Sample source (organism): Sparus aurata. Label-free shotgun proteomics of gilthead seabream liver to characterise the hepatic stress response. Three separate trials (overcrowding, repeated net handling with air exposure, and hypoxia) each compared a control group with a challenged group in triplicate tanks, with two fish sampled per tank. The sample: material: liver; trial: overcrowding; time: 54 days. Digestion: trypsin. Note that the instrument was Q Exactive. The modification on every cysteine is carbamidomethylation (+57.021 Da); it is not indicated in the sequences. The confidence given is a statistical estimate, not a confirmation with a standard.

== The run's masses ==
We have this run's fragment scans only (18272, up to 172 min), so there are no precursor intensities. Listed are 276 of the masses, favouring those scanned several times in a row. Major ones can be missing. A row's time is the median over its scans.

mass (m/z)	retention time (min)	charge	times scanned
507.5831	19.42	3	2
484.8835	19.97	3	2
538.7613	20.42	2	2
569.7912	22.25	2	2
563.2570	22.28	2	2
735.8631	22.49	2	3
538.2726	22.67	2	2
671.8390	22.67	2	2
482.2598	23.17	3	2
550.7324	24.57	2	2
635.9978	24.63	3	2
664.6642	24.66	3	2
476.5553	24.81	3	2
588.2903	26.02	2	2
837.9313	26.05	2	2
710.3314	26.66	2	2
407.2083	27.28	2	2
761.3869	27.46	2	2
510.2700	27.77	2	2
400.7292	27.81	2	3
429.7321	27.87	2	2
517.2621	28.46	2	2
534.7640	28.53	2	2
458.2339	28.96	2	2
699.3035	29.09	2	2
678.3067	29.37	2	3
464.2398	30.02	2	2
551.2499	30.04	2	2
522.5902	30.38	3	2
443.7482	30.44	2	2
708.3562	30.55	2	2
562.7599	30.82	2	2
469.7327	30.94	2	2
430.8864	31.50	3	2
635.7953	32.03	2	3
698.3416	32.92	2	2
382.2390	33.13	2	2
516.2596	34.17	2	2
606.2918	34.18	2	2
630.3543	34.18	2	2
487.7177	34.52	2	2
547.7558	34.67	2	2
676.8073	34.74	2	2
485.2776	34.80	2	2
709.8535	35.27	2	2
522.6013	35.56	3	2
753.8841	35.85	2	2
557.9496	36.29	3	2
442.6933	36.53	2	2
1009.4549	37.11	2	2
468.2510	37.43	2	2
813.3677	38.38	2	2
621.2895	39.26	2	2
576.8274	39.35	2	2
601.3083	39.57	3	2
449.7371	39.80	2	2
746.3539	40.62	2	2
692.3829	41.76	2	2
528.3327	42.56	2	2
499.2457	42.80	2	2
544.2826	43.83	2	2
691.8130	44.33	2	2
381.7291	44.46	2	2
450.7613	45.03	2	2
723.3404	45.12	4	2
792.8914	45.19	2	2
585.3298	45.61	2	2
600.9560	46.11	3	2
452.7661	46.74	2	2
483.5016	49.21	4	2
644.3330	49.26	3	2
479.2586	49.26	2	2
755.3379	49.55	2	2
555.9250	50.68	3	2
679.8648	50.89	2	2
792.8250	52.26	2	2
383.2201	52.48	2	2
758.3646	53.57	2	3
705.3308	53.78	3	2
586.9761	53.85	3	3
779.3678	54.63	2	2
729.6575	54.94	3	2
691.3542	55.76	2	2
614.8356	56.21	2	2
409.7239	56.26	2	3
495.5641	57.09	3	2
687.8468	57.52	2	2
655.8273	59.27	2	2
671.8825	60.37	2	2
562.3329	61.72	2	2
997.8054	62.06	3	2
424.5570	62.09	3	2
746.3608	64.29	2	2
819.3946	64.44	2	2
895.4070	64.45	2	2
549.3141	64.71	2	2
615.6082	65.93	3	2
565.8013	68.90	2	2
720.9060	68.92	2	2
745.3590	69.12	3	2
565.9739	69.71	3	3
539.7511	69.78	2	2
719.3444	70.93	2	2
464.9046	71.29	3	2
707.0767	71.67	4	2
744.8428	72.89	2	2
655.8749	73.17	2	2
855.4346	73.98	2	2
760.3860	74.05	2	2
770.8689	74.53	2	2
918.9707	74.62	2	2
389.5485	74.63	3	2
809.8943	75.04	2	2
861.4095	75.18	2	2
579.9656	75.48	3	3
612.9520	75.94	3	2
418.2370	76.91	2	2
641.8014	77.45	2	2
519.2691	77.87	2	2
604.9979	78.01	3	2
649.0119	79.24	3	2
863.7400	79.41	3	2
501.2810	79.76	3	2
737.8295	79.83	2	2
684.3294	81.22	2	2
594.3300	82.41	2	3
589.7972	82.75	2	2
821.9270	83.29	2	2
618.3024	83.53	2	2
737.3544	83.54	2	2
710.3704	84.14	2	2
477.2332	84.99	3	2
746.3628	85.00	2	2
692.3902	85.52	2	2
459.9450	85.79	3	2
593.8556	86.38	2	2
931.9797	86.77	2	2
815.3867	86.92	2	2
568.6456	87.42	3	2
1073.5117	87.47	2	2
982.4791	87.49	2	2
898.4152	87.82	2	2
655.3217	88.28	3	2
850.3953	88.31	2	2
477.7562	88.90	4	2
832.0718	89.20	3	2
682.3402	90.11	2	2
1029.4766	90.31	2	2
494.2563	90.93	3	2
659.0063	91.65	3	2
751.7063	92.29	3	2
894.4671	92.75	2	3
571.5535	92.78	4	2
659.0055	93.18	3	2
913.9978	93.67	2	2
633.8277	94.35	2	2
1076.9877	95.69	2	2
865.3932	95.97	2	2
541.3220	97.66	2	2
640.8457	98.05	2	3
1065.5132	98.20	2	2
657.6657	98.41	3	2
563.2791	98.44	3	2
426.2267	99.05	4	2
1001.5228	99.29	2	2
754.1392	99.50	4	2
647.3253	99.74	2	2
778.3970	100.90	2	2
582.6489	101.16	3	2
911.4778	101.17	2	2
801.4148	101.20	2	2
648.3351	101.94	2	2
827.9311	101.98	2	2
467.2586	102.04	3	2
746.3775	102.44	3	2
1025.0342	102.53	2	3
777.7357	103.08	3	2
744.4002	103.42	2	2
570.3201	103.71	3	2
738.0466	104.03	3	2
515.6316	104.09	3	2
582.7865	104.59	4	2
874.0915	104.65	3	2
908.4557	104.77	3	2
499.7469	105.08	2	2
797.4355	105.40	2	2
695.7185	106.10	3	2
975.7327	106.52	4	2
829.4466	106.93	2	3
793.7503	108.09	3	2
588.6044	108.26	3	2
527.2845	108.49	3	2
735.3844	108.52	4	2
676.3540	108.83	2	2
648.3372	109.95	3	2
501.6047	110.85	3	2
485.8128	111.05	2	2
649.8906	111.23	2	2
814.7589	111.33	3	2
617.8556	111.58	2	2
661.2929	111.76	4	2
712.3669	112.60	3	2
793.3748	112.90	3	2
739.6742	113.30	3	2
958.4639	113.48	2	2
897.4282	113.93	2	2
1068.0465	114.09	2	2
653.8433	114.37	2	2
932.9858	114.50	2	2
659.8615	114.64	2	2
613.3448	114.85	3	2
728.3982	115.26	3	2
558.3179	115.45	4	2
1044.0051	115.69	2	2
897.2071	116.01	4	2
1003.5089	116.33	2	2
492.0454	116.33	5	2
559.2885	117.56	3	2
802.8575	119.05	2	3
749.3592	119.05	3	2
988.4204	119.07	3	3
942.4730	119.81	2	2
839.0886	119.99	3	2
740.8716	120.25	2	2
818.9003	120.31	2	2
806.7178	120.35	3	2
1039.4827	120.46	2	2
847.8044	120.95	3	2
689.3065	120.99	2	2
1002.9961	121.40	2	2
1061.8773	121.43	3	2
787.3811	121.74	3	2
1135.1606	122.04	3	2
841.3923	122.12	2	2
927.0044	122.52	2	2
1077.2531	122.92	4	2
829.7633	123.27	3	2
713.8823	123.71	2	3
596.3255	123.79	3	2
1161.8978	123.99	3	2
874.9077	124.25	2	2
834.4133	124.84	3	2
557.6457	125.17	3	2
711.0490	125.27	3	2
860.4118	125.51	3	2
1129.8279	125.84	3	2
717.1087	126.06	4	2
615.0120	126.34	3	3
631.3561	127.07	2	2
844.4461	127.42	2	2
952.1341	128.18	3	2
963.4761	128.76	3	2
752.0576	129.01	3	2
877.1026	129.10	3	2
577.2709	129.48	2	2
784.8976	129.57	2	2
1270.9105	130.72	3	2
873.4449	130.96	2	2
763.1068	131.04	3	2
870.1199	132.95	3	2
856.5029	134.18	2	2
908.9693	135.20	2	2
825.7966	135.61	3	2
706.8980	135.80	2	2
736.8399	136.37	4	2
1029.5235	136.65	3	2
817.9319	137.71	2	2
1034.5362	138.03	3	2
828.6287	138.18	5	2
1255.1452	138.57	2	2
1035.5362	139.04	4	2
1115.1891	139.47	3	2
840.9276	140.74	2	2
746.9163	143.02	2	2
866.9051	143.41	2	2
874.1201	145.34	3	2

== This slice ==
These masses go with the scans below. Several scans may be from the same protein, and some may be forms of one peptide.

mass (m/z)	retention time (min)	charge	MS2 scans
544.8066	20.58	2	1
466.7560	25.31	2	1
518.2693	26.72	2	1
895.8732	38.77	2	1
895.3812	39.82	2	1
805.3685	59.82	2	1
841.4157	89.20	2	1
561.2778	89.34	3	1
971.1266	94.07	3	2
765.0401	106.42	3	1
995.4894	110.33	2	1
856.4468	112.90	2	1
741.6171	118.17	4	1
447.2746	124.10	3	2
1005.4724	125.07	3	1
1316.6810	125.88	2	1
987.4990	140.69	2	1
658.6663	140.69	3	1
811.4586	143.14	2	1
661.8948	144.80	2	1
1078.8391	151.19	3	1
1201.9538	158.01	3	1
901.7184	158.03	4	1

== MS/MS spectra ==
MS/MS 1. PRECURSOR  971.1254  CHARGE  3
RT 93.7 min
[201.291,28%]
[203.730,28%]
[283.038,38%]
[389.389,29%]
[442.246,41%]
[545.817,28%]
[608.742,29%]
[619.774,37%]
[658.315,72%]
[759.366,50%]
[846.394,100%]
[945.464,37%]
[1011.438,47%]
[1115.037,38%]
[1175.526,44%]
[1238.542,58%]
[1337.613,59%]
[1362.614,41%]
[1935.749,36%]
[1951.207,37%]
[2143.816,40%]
Peak assignments: 619.774 b10++; 658.315 y6; 759.366 y7; 846.394 y8; 945.464 y9; 1238.542 b10; 1337.613 b11; 1362.614 y13
Suggested sequence: VHEWQSQDVEVLVSTNDVSTPEGAER (90%)
From: Fatty acid synthase (FASN, A0A671VHI1)

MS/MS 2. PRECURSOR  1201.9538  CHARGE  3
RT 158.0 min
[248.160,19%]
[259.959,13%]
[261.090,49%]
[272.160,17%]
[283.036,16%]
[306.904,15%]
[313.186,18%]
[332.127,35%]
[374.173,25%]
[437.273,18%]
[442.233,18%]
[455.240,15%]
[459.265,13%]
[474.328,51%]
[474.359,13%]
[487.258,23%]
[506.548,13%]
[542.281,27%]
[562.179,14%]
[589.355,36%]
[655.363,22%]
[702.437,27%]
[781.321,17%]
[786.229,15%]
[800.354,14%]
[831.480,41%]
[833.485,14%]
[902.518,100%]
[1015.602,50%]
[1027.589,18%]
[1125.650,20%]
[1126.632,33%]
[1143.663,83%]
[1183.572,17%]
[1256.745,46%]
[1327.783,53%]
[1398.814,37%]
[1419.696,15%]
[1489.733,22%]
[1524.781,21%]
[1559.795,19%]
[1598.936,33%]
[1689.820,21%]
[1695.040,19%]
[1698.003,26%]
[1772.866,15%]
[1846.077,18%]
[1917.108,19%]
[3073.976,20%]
Peak assignments: 248.160 y2; 261.090 ME internal; 272.160 SLA internal; 313.186 AIQ internal; 332.127 MEA internal; 374.173 LME internal; 442.233 QIAE internal; 455.240 VHAF internal; 459.265 a4; 474.328 y4; 487.258 b4; 589.355 y5; 702.437 y6; 831.480 y7; 902.518 y8; 1015.602 y9; 1125.650 y10-H2O; 1126.632 y10-NH3; 1143.663 y10; 1256.745 y11; 1327.783 y12; 1398.814 y13; 1598.936 y15; 1698.003 y16
Suggested sequence: LLMEADDATFEDTVHAFVSLAAIQIAEIDLLTK (90%)
From: Fatty acid synthase (FASN, A0A671VHI1)

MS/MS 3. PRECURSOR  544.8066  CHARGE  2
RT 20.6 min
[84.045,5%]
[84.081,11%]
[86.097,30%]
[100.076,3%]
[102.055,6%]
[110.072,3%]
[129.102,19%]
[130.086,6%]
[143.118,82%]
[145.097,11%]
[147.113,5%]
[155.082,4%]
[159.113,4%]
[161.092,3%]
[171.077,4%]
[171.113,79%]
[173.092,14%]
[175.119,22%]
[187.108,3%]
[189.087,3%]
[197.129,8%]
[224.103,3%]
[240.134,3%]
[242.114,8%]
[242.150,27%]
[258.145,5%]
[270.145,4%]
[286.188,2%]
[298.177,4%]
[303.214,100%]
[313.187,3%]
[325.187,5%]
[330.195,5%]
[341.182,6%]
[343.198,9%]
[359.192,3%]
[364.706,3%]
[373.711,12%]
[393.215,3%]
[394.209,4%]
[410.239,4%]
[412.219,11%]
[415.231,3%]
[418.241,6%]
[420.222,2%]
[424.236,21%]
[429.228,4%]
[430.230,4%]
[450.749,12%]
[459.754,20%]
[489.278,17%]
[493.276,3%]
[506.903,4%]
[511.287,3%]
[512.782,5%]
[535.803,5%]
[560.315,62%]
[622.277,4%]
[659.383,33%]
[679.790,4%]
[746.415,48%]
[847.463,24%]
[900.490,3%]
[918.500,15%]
Peak assignments: 84.081 Imm-K-NH3; 86.097 Imm-L/I; 143.118 a2; 145.097 AT-CO internal; 155.082 AT-H2O internal; 159.113 SV-CO internal; 161.092 TS-CO internal; 171.077 TS-H2O internal; 171.113 b2; 173.092 AT internal; 175.119 y1; 187.108 SV internal; 189.087 TS internal; 240.134 SVA-H2O internal; 242.150 b3; 258.145 SVA internal; 286.188 y2-NH3; 303.214 y2; 325.187 b4-H2O; 330.195 y6++; 343.198 b4; 359.192 ATSV internal; 364.706 y7-H2O++; 373.711 y7++; 412.219 b5-H2O; 415.231 y8-H2O++; 418.241 y3; 424.236 y8++; 430.230 b5; 450.749 y9-H2O++; 459.754 y9++; 489.278 y4; 511.287 b6-H2O; 535.803 parent-H2O++; 560.315 y5; 659.383 y6; 746.415 y7; 847.463 y8; 900.490 y9-H2O; 918.500 y9
Suggested sequence: GLATSVAADKR (99%)
From: Fatty acid synthase (FASN, A0A671VHI1)

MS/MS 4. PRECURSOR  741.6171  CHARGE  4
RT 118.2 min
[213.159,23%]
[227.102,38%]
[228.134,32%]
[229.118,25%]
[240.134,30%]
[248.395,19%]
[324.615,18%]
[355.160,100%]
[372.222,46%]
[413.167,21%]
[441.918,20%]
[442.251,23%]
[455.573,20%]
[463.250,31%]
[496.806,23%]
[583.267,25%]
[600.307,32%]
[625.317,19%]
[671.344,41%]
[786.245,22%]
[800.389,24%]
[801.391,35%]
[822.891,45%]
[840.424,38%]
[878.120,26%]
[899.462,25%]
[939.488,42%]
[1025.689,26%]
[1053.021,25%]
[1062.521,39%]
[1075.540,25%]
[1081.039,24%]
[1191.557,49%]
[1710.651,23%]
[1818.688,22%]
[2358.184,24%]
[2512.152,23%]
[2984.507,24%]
Peak assignments: 213.159 b2; 355.160 PEQ internal; 463.250 y5; 583.267 PEQVE internal; 600.307 y6; 671.344 y7; 800.389 y8; 822.891 y15++; 899.462 y9; 1062.521 y10; 1075.540 b10; 1191.557 y11
Suggested sequence: LVGSLYQEANIMPEQVEYVEAHGTGTK (90%)
From: Fatty acid synthase (FASN, A0A671VHI1)

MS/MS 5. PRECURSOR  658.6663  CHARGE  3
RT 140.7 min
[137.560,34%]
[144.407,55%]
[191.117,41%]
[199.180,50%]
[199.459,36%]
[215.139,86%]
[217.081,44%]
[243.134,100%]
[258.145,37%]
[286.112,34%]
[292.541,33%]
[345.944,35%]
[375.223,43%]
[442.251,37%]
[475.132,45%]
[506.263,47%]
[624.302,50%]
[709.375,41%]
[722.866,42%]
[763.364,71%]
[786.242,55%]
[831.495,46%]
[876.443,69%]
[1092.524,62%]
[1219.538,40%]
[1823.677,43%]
Peak assignments: 215.139 a2; 217.081 SE internal; 243.134 b2; 258.145 y2-H2O; 286.112 NGN internal; 375.223 y3; 506.263 y4; 624.302 b6-NH3; 763.364 y6; 876.443 y7; 1092.524 y9
Suggested sequence: LELNGNLQSELEQMVEK (90%)
From: Fatty acid synthase (FASN, A0A671VHI1)

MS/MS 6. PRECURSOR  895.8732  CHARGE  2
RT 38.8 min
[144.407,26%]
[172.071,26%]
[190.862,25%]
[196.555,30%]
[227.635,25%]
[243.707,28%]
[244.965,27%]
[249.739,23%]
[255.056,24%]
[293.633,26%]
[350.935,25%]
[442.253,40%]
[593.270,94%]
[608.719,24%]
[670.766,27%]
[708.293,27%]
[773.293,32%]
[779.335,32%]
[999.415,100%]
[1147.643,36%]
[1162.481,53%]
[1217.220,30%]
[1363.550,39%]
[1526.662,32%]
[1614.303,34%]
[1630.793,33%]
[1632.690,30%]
Peak assignments: 172.071 b2; 593.270 y5; 708.293 y6; 779.335 y7; 999.415 y9; 1162.481 y10; 1363.550 y12
Suggested sequence: GNAGQSNYGYAN(+0.98)SAMER (90%)
From: Fatty acid synthase (FASN, A0A671VHI1)

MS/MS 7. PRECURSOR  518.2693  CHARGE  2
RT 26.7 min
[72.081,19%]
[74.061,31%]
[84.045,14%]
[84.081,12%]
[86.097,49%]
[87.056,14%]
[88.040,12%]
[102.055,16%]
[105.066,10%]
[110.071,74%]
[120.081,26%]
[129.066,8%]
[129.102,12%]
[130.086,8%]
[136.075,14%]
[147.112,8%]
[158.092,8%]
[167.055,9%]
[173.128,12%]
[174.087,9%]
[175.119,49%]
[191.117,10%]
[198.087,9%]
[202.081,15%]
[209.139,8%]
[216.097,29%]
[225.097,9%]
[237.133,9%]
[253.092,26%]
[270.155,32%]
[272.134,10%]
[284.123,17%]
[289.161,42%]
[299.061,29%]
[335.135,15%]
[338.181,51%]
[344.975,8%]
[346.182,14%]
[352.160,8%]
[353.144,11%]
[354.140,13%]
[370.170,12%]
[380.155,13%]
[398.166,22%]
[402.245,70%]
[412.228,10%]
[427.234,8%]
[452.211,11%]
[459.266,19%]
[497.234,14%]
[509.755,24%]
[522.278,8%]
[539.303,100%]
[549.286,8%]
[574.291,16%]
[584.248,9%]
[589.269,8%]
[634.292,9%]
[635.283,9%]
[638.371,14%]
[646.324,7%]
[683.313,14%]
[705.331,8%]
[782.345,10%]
Peak assignments: 72.081 Imm-V; 74.061 Imm-T; 84.045 a1; 86.097 Imm-L/I; 87.056 Imm-N; 110.071 Imm-H; 158.092 y1-NH3; 175.119 y1; 198.087 TN-H2O internal; 209.139 VH-CO internal; 216.097 TN internal; 237.133 VH internal; 270.155 y4++; 272.134 y2-NH3; 284.123 b3; 289.161 y2; 370.170 a4; 380.155 b4-H2O; 398.166 b4; 402.245 y3; 427.234 y7++; 497.234 b5; 509.755 parent-NH3++; 522.278 y4-NH3; 539.303 y4; 634.292 b6; 638.371 y5
Suggested sequence: (-17.03)-QATNVHINR (99%)
From: Fatty acid synthase (FASN, A0A671VHI1)

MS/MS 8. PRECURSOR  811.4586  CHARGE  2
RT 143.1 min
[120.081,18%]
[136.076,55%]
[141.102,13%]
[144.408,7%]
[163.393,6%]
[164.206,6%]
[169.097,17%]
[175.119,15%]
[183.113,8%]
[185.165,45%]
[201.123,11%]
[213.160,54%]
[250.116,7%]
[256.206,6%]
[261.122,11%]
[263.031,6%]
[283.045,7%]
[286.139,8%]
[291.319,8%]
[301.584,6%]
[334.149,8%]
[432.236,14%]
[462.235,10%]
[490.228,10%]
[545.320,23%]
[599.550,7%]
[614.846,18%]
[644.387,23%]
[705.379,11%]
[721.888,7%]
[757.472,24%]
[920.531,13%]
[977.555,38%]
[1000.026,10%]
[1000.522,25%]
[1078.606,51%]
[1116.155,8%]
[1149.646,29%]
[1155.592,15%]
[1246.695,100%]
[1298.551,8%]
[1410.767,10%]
Peak assignments: 136.076 Imm-Y; 141.102 PA-CO internal; 169.097 PA internal; 175.119 y1; 185.165 a2; 213.160 b2; 261.122 YP internal; 432.236 y3; 490.228 PATGY internal; 545.320 y4; 614.846 y11-H2O++; 644.387 y5; 705.379 y12++; 757.472 y6; 920.531 y7; 977.555 y8; 1078.606 y9; 1149.646 y10; 1246.695 y11
Suggested sequence: VLYPATGYLVLAWR (99%)
From: Fatty acid synthase (FASN, A0A671VHI1)

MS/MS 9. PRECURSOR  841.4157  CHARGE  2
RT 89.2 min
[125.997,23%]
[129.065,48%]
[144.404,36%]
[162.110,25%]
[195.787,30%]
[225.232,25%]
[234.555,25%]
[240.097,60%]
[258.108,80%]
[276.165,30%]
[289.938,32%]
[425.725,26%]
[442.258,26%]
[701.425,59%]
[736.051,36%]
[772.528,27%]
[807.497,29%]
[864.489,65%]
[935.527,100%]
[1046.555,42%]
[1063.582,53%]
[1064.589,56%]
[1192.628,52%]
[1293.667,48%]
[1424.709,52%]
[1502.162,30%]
Peak assignments: 240.097 b2-H2O; 258.108 b2; 276.165 y2; 701.425 y6; 864.489 y7; 935.527 y8; 1046.555 y9-NH3; 1063.582 y9; 1064.589 y9 13C; 1192.628 y10; 1293.667 y11; 1424.709 y12
Suggested sequence: EQMTEQAYVNVLTR (99%)
From: Fatty acid synthase (FASN, A0A671VHI1)

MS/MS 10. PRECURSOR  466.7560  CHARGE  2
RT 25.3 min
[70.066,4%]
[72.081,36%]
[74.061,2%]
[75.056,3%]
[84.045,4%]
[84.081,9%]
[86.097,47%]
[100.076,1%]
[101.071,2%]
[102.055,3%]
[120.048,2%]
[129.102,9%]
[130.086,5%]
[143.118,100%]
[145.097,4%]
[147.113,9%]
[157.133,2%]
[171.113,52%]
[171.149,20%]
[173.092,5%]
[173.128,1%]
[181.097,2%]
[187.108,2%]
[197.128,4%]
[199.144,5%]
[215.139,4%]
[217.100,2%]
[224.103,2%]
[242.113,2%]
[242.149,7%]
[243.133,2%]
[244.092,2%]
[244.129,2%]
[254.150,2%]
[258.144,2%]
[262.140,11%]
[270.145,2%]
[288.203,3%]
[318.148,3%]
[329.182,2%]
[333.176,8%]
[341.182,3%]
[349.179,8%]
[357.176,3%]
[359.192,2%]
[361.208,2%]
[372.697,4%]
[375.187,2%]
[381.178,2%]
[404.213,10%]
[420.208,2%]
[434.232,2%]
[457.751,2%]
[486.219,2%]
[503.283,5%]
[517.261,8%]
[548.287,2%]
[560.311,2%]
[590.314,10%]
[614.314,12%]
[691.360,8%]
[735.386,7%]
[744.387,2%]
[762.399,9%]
Relative to scan 3, the neutral mass is about 156.10 Da lighter. The peaks in common include that scan's b2 and b3. Moved by the same mass: that scan's y2 to 147.113 (y1 here), y3 to 262.140 (y2 here), y4 to 333.176 (y3 here), y5 to 404.213 (y4 here), y6 to 503.283 (y5 here).
Peak assignments: 72.081 Imm-V; 74.061 Imm-T; 84.081 Imm-K-NH3; 86.097 Imm-L/I; 129.102 y1-H2O; 130.086 y1-NH3; 143.118 a2; 145.097 AT-CO internal; 147.113 y1; 171.113 b2; 173.092 AT internal; 187.108 SV internal; 242.149 b3; 244.129 y2-H2O; 258.144 SVA internal; 262.140 y2; 329.182 SVAA internal; 333.176 y3; 357.176 VAAD internal; 359.192 ATSV internal; 372.697 y8-H2O++; 404.213 y4; 457.751 parent-H2O++; 503.283 y5; 590.314 y6; 691.360 y7; 744.387 y8-H2O; 762.399 y8
Suggested sequence: GLATSVAADK (99%)
From: Fatty acid synthase (FASN, A0A671VHI1)

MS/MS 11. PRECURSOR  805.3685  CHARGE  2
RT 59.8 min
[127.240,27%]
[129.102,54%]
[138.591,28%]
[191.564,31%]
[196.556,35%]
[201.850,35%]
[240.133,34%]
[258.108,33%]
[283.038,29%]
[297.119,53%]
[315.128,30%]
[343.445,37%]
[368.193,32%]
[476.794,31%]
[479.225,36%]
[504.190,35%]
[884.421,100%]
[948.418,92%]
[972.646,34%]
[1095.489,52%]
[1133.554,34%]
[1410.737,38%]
Peak assignments: 258.108 b2; 297.119 b3-H2O; 315.128 b3; 884.421 y8-CH4SO; 948.418 y8; 1095.489 y9
Suggested sequence: EQGVTFPSGEM(+15.99)QQR (90%)
From: Fatty acid synthase (FASN, A0A671VHI1)

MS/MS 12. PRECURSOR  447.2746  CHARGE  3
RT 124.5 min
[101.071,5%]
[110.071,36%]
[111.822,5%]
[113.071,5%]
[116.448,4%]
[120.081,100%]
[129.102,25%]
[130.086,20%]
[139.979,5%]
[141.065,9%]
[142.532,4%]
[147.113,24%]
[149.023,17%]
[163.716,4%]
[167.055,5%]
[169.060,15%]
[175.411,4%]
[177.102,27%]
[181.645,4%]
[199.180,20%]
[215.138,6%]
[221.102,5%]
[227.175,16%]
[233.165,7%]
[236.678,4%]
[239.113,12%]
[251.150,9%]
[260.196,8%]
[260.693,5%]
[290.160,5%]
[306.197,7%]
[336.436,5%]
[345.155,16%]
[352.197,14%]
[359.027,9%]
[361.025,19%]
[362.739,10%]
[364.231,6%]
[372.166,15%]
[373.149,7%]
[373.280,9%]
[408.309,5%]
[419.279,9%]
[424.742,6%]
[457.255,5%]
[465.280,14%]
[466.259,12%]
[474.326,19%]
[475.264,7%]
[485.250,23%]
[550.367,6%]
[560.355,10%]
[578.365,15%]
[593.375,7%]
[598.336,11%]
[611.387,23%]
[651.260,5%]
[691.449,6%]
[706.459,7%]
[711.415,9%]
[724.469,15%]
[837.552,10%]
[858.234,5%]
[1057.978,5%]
Peak assignments: 101.071 a1; 110.071 Imm-H; 120.081 Imm-F; 129.102 y1-H2O; 130.086 y1-NH3; 147.113 y1; 169.060 b2-NH3; 199.180 IL-CO internal; 215.138 TL internal; 221.102 HT-H2O internal; 227.175 IL internal; 239.113 HT internal; 251.150 LH internal; 260.196 y2; 306.197 y5++; 352.197 LHT internal; 362.739 y6++; 364.231 LLH internal; 372.166 b4-H2O; 373.149 b4-NH3; 373.280 y3; 419.279 y7++; 424.742 b8-H2O++; 465.280 LLHT internal; 474.326 y4; 475.264 b9-H2O++; 485.250 b5-H2O; 593.375 y5-H2O; 598.336 b6-H2O; 611.387 y5; 706.459 y6-H2O; 711.415 b7-H2O; 724.469 y6; 837.552 y7
Suggested sequence: QGGFILLHTLLK (99%)
From: Fatty acid synthase (FASN, A0A671VHI1)

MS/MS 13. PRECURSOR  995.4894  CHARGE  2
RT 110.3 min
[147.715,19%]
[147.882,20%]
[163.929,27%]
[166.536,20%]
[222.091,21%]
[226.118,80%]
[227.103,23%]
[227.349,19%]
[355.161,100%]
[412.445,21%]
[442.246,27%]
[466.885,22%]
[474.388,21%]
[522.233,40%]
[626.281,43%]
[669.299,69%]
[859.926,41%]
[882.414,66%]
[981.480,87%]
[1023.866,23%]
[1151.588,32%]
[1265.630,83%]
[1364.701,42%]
Peak assignments: 226.118 PQ internal; 355.161 PQE internal; 522.233 y4; 626.281 b6; 669.299 y5; 859.926 y15++; 882.414 y7; 981.480 y8; 1151.588 y10; 1265.630 y11; 1364.701 y12
Suggested sequence: VGDPQEVNGIVNVFCQSK (90%)
From: Fatty acid synthase (FASN, A0A671VHI1)

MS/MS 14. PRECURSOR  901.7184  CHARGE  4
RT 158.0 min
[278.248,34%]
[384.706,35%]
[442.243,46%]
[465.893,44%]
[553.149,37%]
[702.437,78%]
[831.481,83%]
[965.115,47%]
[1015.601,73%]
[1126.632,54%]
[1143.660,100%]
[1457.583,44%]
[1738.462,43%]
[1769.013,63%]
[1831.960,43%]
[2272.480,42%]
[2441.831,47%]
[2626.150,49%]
The same neutral mass as scan 2, in a different charge state and at about the same time. Shared peaks include that scan's y6, y7, y9 and y10.
Peak assignments: 702.437 y6; 831.481 y7; 1015.601 y9; 1126.632 y10-NH3; 1143.660 y10
Suggested sequence: LLMEADDATFEDTVHAFVSLAAIQIAEIDLLTK (60%)
From: Fatty acid synthase (FASN, A0A671VHI1), if the peptide is right

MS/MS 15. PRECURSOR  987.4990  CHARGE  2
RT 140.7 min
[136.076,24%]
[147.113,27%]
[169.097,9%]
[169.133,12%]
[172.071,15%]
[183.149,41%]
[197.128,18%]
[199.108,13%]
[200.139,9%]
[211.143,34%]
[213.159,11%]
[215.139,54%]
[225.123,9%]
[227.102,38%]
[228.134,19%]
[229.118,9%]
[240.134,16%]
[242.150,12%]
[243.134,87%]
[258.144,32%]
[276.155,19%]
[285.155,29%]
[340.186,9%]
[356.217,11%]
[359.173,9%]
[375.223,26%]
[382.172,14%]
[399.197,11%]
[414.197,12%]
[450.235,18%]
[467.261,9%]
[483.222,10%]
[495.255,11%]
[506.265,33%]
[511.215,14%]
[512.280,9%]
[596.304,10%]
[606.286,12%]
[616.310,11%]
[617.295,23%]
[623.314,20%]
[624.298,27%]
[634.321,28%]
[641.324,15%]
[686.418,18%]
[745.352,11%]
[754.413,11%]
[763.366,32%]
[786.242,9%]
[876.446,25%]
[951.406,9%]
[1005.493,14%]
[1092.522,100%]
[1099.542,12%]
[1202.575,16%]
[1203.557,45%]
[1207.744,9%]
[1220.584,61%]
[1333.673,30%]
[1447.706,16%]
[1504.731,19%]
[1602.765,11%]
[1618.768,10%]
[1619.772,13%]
The same neutral mass as scan 5, at another charge and at about the same time. Recurring here: scan 5's b2, y3, y4, y6, y7 and y9.
Peak assignments: 147.113 y1; 172.071 NG internal; 200.139 LN-CO internal; 215.139 a2; 225.123 b2-H2O; 228.134 LN internal; 229.118 VE internal; 242.150 LQ internal; 243.134 b2; 258.144 y2-H2O; 276.155 y2; 285.155 LNG internal; 356.217 b3; 359.173 QMV internal; 375.223 y3; 399.197 LNGN internal; 414.197 ELNG internal; 506.265 y4; 616.310 y5-H2O; 617.295 y5-NH3; 623.314 b6-H2O; 624.298 b6-NH3; 634.321 y5; 641.324 b6; 745.352 y6-H2O; 754.413 b7; 763.366 y6; 876.446 y7; 1005.493 y8; 1092.522 y9; 1202.575 y10-H2O; 1203.557 y10-NH3; 1220.584 y10; 1333.673 y11; 1447.706 y12; 1504.731 y13; 1618.768 y14; 1619.772 y14 13C
Suggested sequence: LELNGNLQSELEQMVEK (99%)
From: Fatty acid synthase (FASN, A0A671VHI1)

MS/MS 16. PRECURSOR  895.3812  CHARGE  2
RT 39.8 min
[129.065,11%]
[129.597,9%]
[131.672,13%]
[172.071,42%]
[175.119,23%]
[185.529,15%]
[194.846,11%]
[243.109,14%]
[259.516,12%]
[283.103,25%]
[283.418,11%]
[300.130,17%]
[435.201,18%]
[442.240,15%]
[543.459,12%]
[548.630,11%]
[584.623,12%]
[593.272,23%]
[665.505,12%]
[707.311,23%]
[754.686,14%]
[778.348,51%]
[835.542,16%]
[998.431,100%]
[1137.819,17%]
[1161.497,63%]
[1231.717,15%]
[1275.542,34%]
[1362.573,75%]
Relative to scan 6, the neutral mass is about 0.98 Da lighter. The peaks in common include scan 6's b2 and y5. Shifted by that mass: scan 6's y6 to 707.311, y7 to 778.348, y9 to 998.431, y10 to 1161.497, y12 to 1362.573.
Peak assignments: 129.065 AG internal; 172.071 b2; 175.119 y1; 243.109 b3; 283.103 b4-NH3; 300.130 b4; 435.201 y3; 593.272 y5; 707.311 y6; 778.348 y7; 998.431 y9; 1161.497 y10; 1275.542 y11; 1362.573 y12
Suggested sequence: GNAGQSNYGYANSAMER (99%)
From: Fatty acid synthase (FASN, A0A671VHI1)

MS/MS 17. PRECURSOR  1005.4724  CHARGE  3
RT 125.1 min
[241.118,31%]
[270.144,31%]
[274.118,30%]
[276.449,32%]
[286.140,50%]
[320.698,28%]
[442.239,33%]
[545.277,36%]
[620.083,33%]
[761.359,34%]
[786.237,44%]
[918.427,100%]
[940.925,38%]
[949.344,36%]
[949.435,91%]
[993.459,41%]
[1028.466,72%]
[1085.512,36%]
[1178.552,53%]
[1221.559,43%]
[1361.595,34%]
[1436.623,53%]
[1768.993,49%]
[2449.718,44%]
Peak assignments: 274.118 SW internal; 286.140 b3; 918.427 y7; 940.925 y16-NH3++; 949.435 y16++; 1028.466 y18++; 1221.559 y21++; 1436.623 y12
Suggested sequence: GDLSSLSWIASPLNHSETSNPNMQLCR (60%)
From: Fatty acid synthase (FASN, A0A671VHI1), if the peptide is right

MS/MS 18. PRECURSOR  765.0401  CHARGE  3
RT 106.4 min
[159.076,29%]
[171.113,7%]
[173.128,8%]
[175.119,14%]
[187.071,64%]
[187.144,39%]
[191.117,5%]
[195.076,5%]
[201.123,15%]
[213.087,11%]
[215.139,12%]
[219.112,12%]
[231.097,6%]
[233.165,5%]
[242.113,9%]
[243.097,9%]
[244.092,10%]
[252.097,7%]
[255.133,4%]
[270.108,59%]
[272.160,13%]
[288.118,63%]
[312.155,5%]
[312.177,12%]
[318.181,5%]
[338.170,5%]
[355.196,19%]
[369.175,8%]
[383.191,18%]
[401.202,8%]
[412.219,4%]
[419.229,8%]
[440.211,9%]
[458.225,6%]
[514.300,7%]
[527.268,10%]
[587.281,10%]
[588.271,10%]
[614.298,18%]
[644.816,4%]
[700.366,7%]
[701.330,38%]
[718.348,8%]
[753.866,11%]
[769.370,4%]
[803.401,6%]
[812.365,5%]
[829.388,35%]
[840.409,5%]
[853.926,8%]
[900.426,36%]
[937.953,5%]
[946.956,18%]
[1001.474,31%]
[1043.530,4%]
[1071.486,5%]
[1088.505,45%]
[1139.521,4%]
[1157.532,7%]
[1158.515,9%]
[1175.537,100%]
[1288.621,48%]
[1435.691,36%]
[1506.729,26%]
Peak assignments: 159.076 a2; 171.113 LG internal; 173.128 TV-CO internal; 175.119 y1; 187.071 b2; 187.144 TL-CO internal; 191.117 AF-CO internal; 201.123 TV internal; 213.087 ET-H2O internal; 215.139 TL internal; 219.112 AF internal; 231.097 ET internal; 255.133 y4-H2O++; 270.108 b3-H2O; 272.160 TLG internal; 288.118 b3; 312.177 y2; 318.181 VAF internal; 383.191 b4-H2O; 401.202 b4; 419.229 TVAF internal; 440.211 b5-H2O; 458.225 b5; 527.268 y4; 588.271 y11++; 614.298 y5; 644.816 y12++; 701.330 y6; 718.348 y13++; 753.866 y14++; 769.370 b8-H2O; 803.401 y15++; 812.365 y7-NH3; 829.388 y7; 840.409 b9-H2O; 853.926 y16++; 900.426 y8; 937.953 y18-H2O++; 946.956 y18++; 1001.474 y9; 1071.486 y10-NH3; 1088.505 y10; 1157.532 y11-H2O; 1158.515 y11-NH3; 1175.537 y11; 1288.621 y12; 1435.691 y13; 1506.729 y14
Suggested sequence: GETLGETVAFLSSTAQSSSQHR (99%)
From: Fatty acid synthase (FASN, A0A671VHI1)

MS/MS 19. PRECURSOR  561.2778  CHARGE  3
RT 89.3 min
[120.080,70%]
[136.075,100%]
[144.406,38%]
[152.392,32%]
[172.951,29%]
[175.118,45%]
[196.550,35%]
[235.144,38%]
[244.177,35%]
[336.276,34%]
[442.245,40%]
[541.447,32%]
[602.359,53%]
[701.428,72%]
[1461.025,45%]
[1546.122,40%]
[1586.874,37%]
Peak assignments: 136.075 Imm-Y; 175.118 y1; 602.359 y5; 701.428 y6
Suggested sequence: EQMTEQAYVNVLTR (60%)
From: Fatty acid synthase (FASN, A0A671VHI1), if the peptide is right

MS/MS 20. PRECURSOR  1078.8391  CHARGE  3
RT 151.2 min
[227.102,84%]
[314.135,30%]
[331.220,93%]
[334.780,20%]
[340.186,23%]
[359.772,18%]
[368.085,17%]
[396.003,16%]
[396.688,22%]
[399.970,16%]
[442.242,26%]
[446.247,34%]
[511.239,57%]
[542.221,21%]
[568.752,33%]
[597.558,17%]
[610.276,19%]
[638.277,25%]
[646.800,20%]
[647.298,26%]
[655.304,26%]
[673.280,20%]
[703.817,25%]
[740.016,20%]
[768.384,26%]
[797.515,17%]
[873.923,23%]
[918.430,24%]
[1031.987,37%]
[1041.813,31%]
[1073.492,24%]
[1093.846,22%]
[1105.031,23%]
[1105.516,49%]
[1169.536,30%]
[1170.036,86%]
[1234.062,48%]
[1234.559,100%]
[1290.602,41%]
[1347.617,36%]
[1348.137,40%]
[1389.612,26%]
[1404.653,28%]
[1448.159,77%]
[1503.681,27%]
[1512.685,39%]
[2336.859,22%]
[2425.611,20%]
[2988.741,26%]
Peak assignments: 227.102 PE internal; 314.135 PES internal; 331.220 y2; 340.186 b3; 446.247 y3; 511.239 y8++; 542.221 PESNN internal; 568.752 y9++; 638.277 b6-NH3; 646.800 y11++; 647.298 y11++ 13C; 655.304 b6; 673.280 y5-NH3; 703.817 y12++; 768.384 b7; 873.923 y15++; 1105.031 y18++; 1169.536 y19++; 1234.062 y20++; 1234.559 y20++ 13C; 1290.602 y21++; 1347.617 y22++; 1389.612 y12-NH3; 1404.653 y23++; 1448.159 y24++; 1503.681 y25-H2O++; 1512.685 y25++
Suggested sequence: LPESNNLEEFWENLINGVDMVTEDDRR (99%)
From: Fatty acid synthase (FASN, A0A671VHI1)

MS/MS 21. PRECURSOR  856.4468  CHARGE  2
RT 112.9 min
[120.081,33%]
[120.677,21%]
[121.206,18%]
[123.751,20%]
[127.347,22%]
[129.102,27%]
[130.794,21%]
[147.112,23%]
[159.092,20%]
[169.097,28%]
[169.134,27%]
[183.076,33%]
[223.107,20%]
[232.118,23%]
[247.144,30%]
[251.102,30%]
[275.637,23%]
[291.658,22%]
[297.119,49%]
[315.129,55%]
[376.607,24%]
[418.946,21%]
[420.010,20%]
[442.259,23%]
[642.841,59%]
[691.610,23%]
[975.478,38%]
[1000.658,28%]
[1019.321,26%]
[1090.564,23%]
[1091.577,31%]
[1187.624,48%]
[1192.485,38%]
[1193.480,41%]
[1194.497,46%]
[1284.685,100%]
Peak assignments: 129.102 y1-H2O; 147.112 y1; 159.092 Imm-W; 183.076 b2-H2O; 297.119 b3-H2O; 315.129 b3; 642.841 y13++; 1090.564 y11; 1187.624 y12; 1284.685 y13
Suggested sequence: EANLPPGGMAAVGLTWK (90%)
From: Fatty acid synthase (FASN, A0A671VHI1)

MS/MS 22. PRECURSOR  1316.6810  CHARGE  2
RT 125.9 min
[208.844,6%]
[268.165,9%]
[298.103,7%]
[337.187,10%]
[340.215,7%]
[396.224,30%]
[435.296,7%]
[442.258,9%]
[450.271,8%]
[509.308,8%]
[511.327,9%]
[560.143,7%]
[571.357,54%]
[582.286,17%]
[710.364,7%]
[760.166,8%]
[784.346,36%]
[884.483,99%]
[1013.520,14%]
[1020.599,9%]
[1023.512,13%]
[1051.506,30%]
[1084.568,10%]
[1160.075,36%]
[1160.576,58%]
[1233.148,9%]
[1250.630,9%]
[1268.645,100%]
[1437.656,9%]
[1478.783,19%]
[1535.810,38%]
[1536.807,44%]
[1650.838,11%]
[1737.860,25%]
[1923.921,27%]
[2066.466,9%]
Peak assignments: 268.165 IPG internal; 396.224 PGLQ internal; 450.271 b5-H2O; 571.357 y5; 582.286 PGLQGE internal; 884.483 y8; 1013.520 y9; 1084.568 y10; 1160.075 y23++; 1160.576 y23++ 13C; 1250.630 y12-H2O; 1268.645 y12; 1478.783 y14; 1535.810 y15; 1536.807 y15 13C; 1650.838 y16; 1737.860 y17; 1923.921 y19
Suggested sequence: LSIPGLQGESDGPLPSAEPSEPSLVR (90%)
From: Fatty acid synthase (FASN, A0A671VHI1)

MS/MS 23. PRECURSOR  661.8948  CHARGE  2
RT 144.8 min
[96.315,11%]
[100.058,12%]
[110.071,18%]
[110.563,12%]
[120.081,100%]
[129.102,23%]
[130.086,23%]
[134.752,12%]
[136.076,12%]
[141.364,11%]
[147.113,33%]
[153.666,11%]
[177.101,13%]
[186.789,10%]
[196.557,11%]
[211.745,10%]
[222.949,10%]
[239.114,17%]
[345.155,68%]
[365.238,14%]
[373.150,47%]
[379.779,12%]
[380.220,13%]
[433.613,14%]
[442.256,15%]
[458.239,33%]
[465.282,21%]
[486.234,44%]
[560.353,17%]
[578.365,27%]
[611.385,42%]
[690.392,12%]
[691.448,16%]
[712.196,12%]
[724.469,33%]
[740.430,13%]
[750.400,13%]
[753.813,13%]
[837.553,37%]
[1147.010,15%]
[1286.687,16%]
Against scan 12, this peptide measures about 17.03 Da lighter. The peaks in common include that scan's y1, y5, y6 and y7.
Peak assignments: 110.071 Imm-H; 120.081 Imm-F; 129.102 y1-H2O; 130.086 y1-NH3; 147.113 y1; 239.114 HT internal; 345.155 a4; 373.150 b4; 458.239 a5; 465.282 LLHT internal; 486.234 b5; 611.385 y5; 724.469 y6; 837.553 y7
Suggested sequence: (-17.03)-QGGFILLHTLLK (90%)
From: Fatty acid synthase (FASN, A0A671VHI1)

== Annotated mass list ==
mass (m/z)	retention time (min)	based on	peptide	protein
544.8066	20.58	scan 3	GLATSVAADKR	FASN
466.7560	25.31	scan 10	GLATSVAADK	FASN
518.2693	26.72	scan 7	(-17.03)-QATNVHINR	FASN
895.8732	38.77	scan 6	GNAGQSNYGYAN(+0.98)SAMER	FASN
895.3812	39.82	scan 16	GNAGQSNYGYANSAMER	FASN
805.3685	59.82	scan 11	EQGVTFPSGEM(+15.99)QQR	FASN
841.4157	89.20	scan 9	EQMTEQAYVNVLTR	FASN
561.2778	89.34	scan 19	EQMTEQAYVNVLTR (uncertain)	FASN, if the peptide is right
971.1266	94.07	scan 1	VHEWQSQDVEVLVSTNDVSTPEGAER	FASN
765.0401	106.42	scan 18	GETLGETVAFLSSTAQSSSQHR	FASN
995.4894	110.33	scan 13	VGDPQEVNGIVNVFCQSK	FASN
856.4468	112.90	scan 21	EANLPPGGMAAVGLTWK	FASN
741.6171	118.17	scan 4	LVGSLYQEANIMPEQVEYVEAHGTGTK	FASN
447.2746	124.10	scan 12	QGGFILLHTLLK	FASN
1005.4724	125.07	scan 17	GDLSSLSWIASPLNHSETSNPNMQLCR (uncertain)	FASN, if the peptide is right
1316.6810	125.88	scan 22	LSIPGLQGESDGPLPSAEPSEPSLVR	FASN
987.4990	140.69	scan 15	LELNGNLQSELEQMVEK	FASN
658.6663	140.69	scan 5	LELNGNLQSELEQMVEK	FASN
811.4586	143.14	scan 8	VLYPATGYLVLAWR	FASN
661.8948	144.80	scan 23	(-17.03)-QGGFILLHTLLK	FASN
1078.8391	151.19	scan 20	LPESNNLEEFWENLINGVDMVTEDDRR	FASN
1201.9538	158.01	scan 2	LLMEADDATFEDTVHAFVSLAAIQIAEIDLLTK	FASN
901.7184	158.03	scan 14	LLMEADDATFEDTVHAFVSLAAIQIAEIDLLTK (uncertain)	FASN, if the peptide is right

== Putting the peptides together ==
- Scans 1, 2, 3, 4, 5, 6, 7, 8, 9, 10, 11, 12, 13, 15, 16, 18, 20, 21, 22 and 23: 17 peptides of Fatty acid synthase (FASN, A0A671VHI1). These scans cover residues 13-39, 258-316, 537-569, 612-628, 885-898, 1078-1086, 1163-1188, 1196-1212, 1349-1382, 1534-1547, 1630-1640, 1938-1963 and 2036-2052 of its 2513 residues. Scans 14, 17 and 19 may belong here too.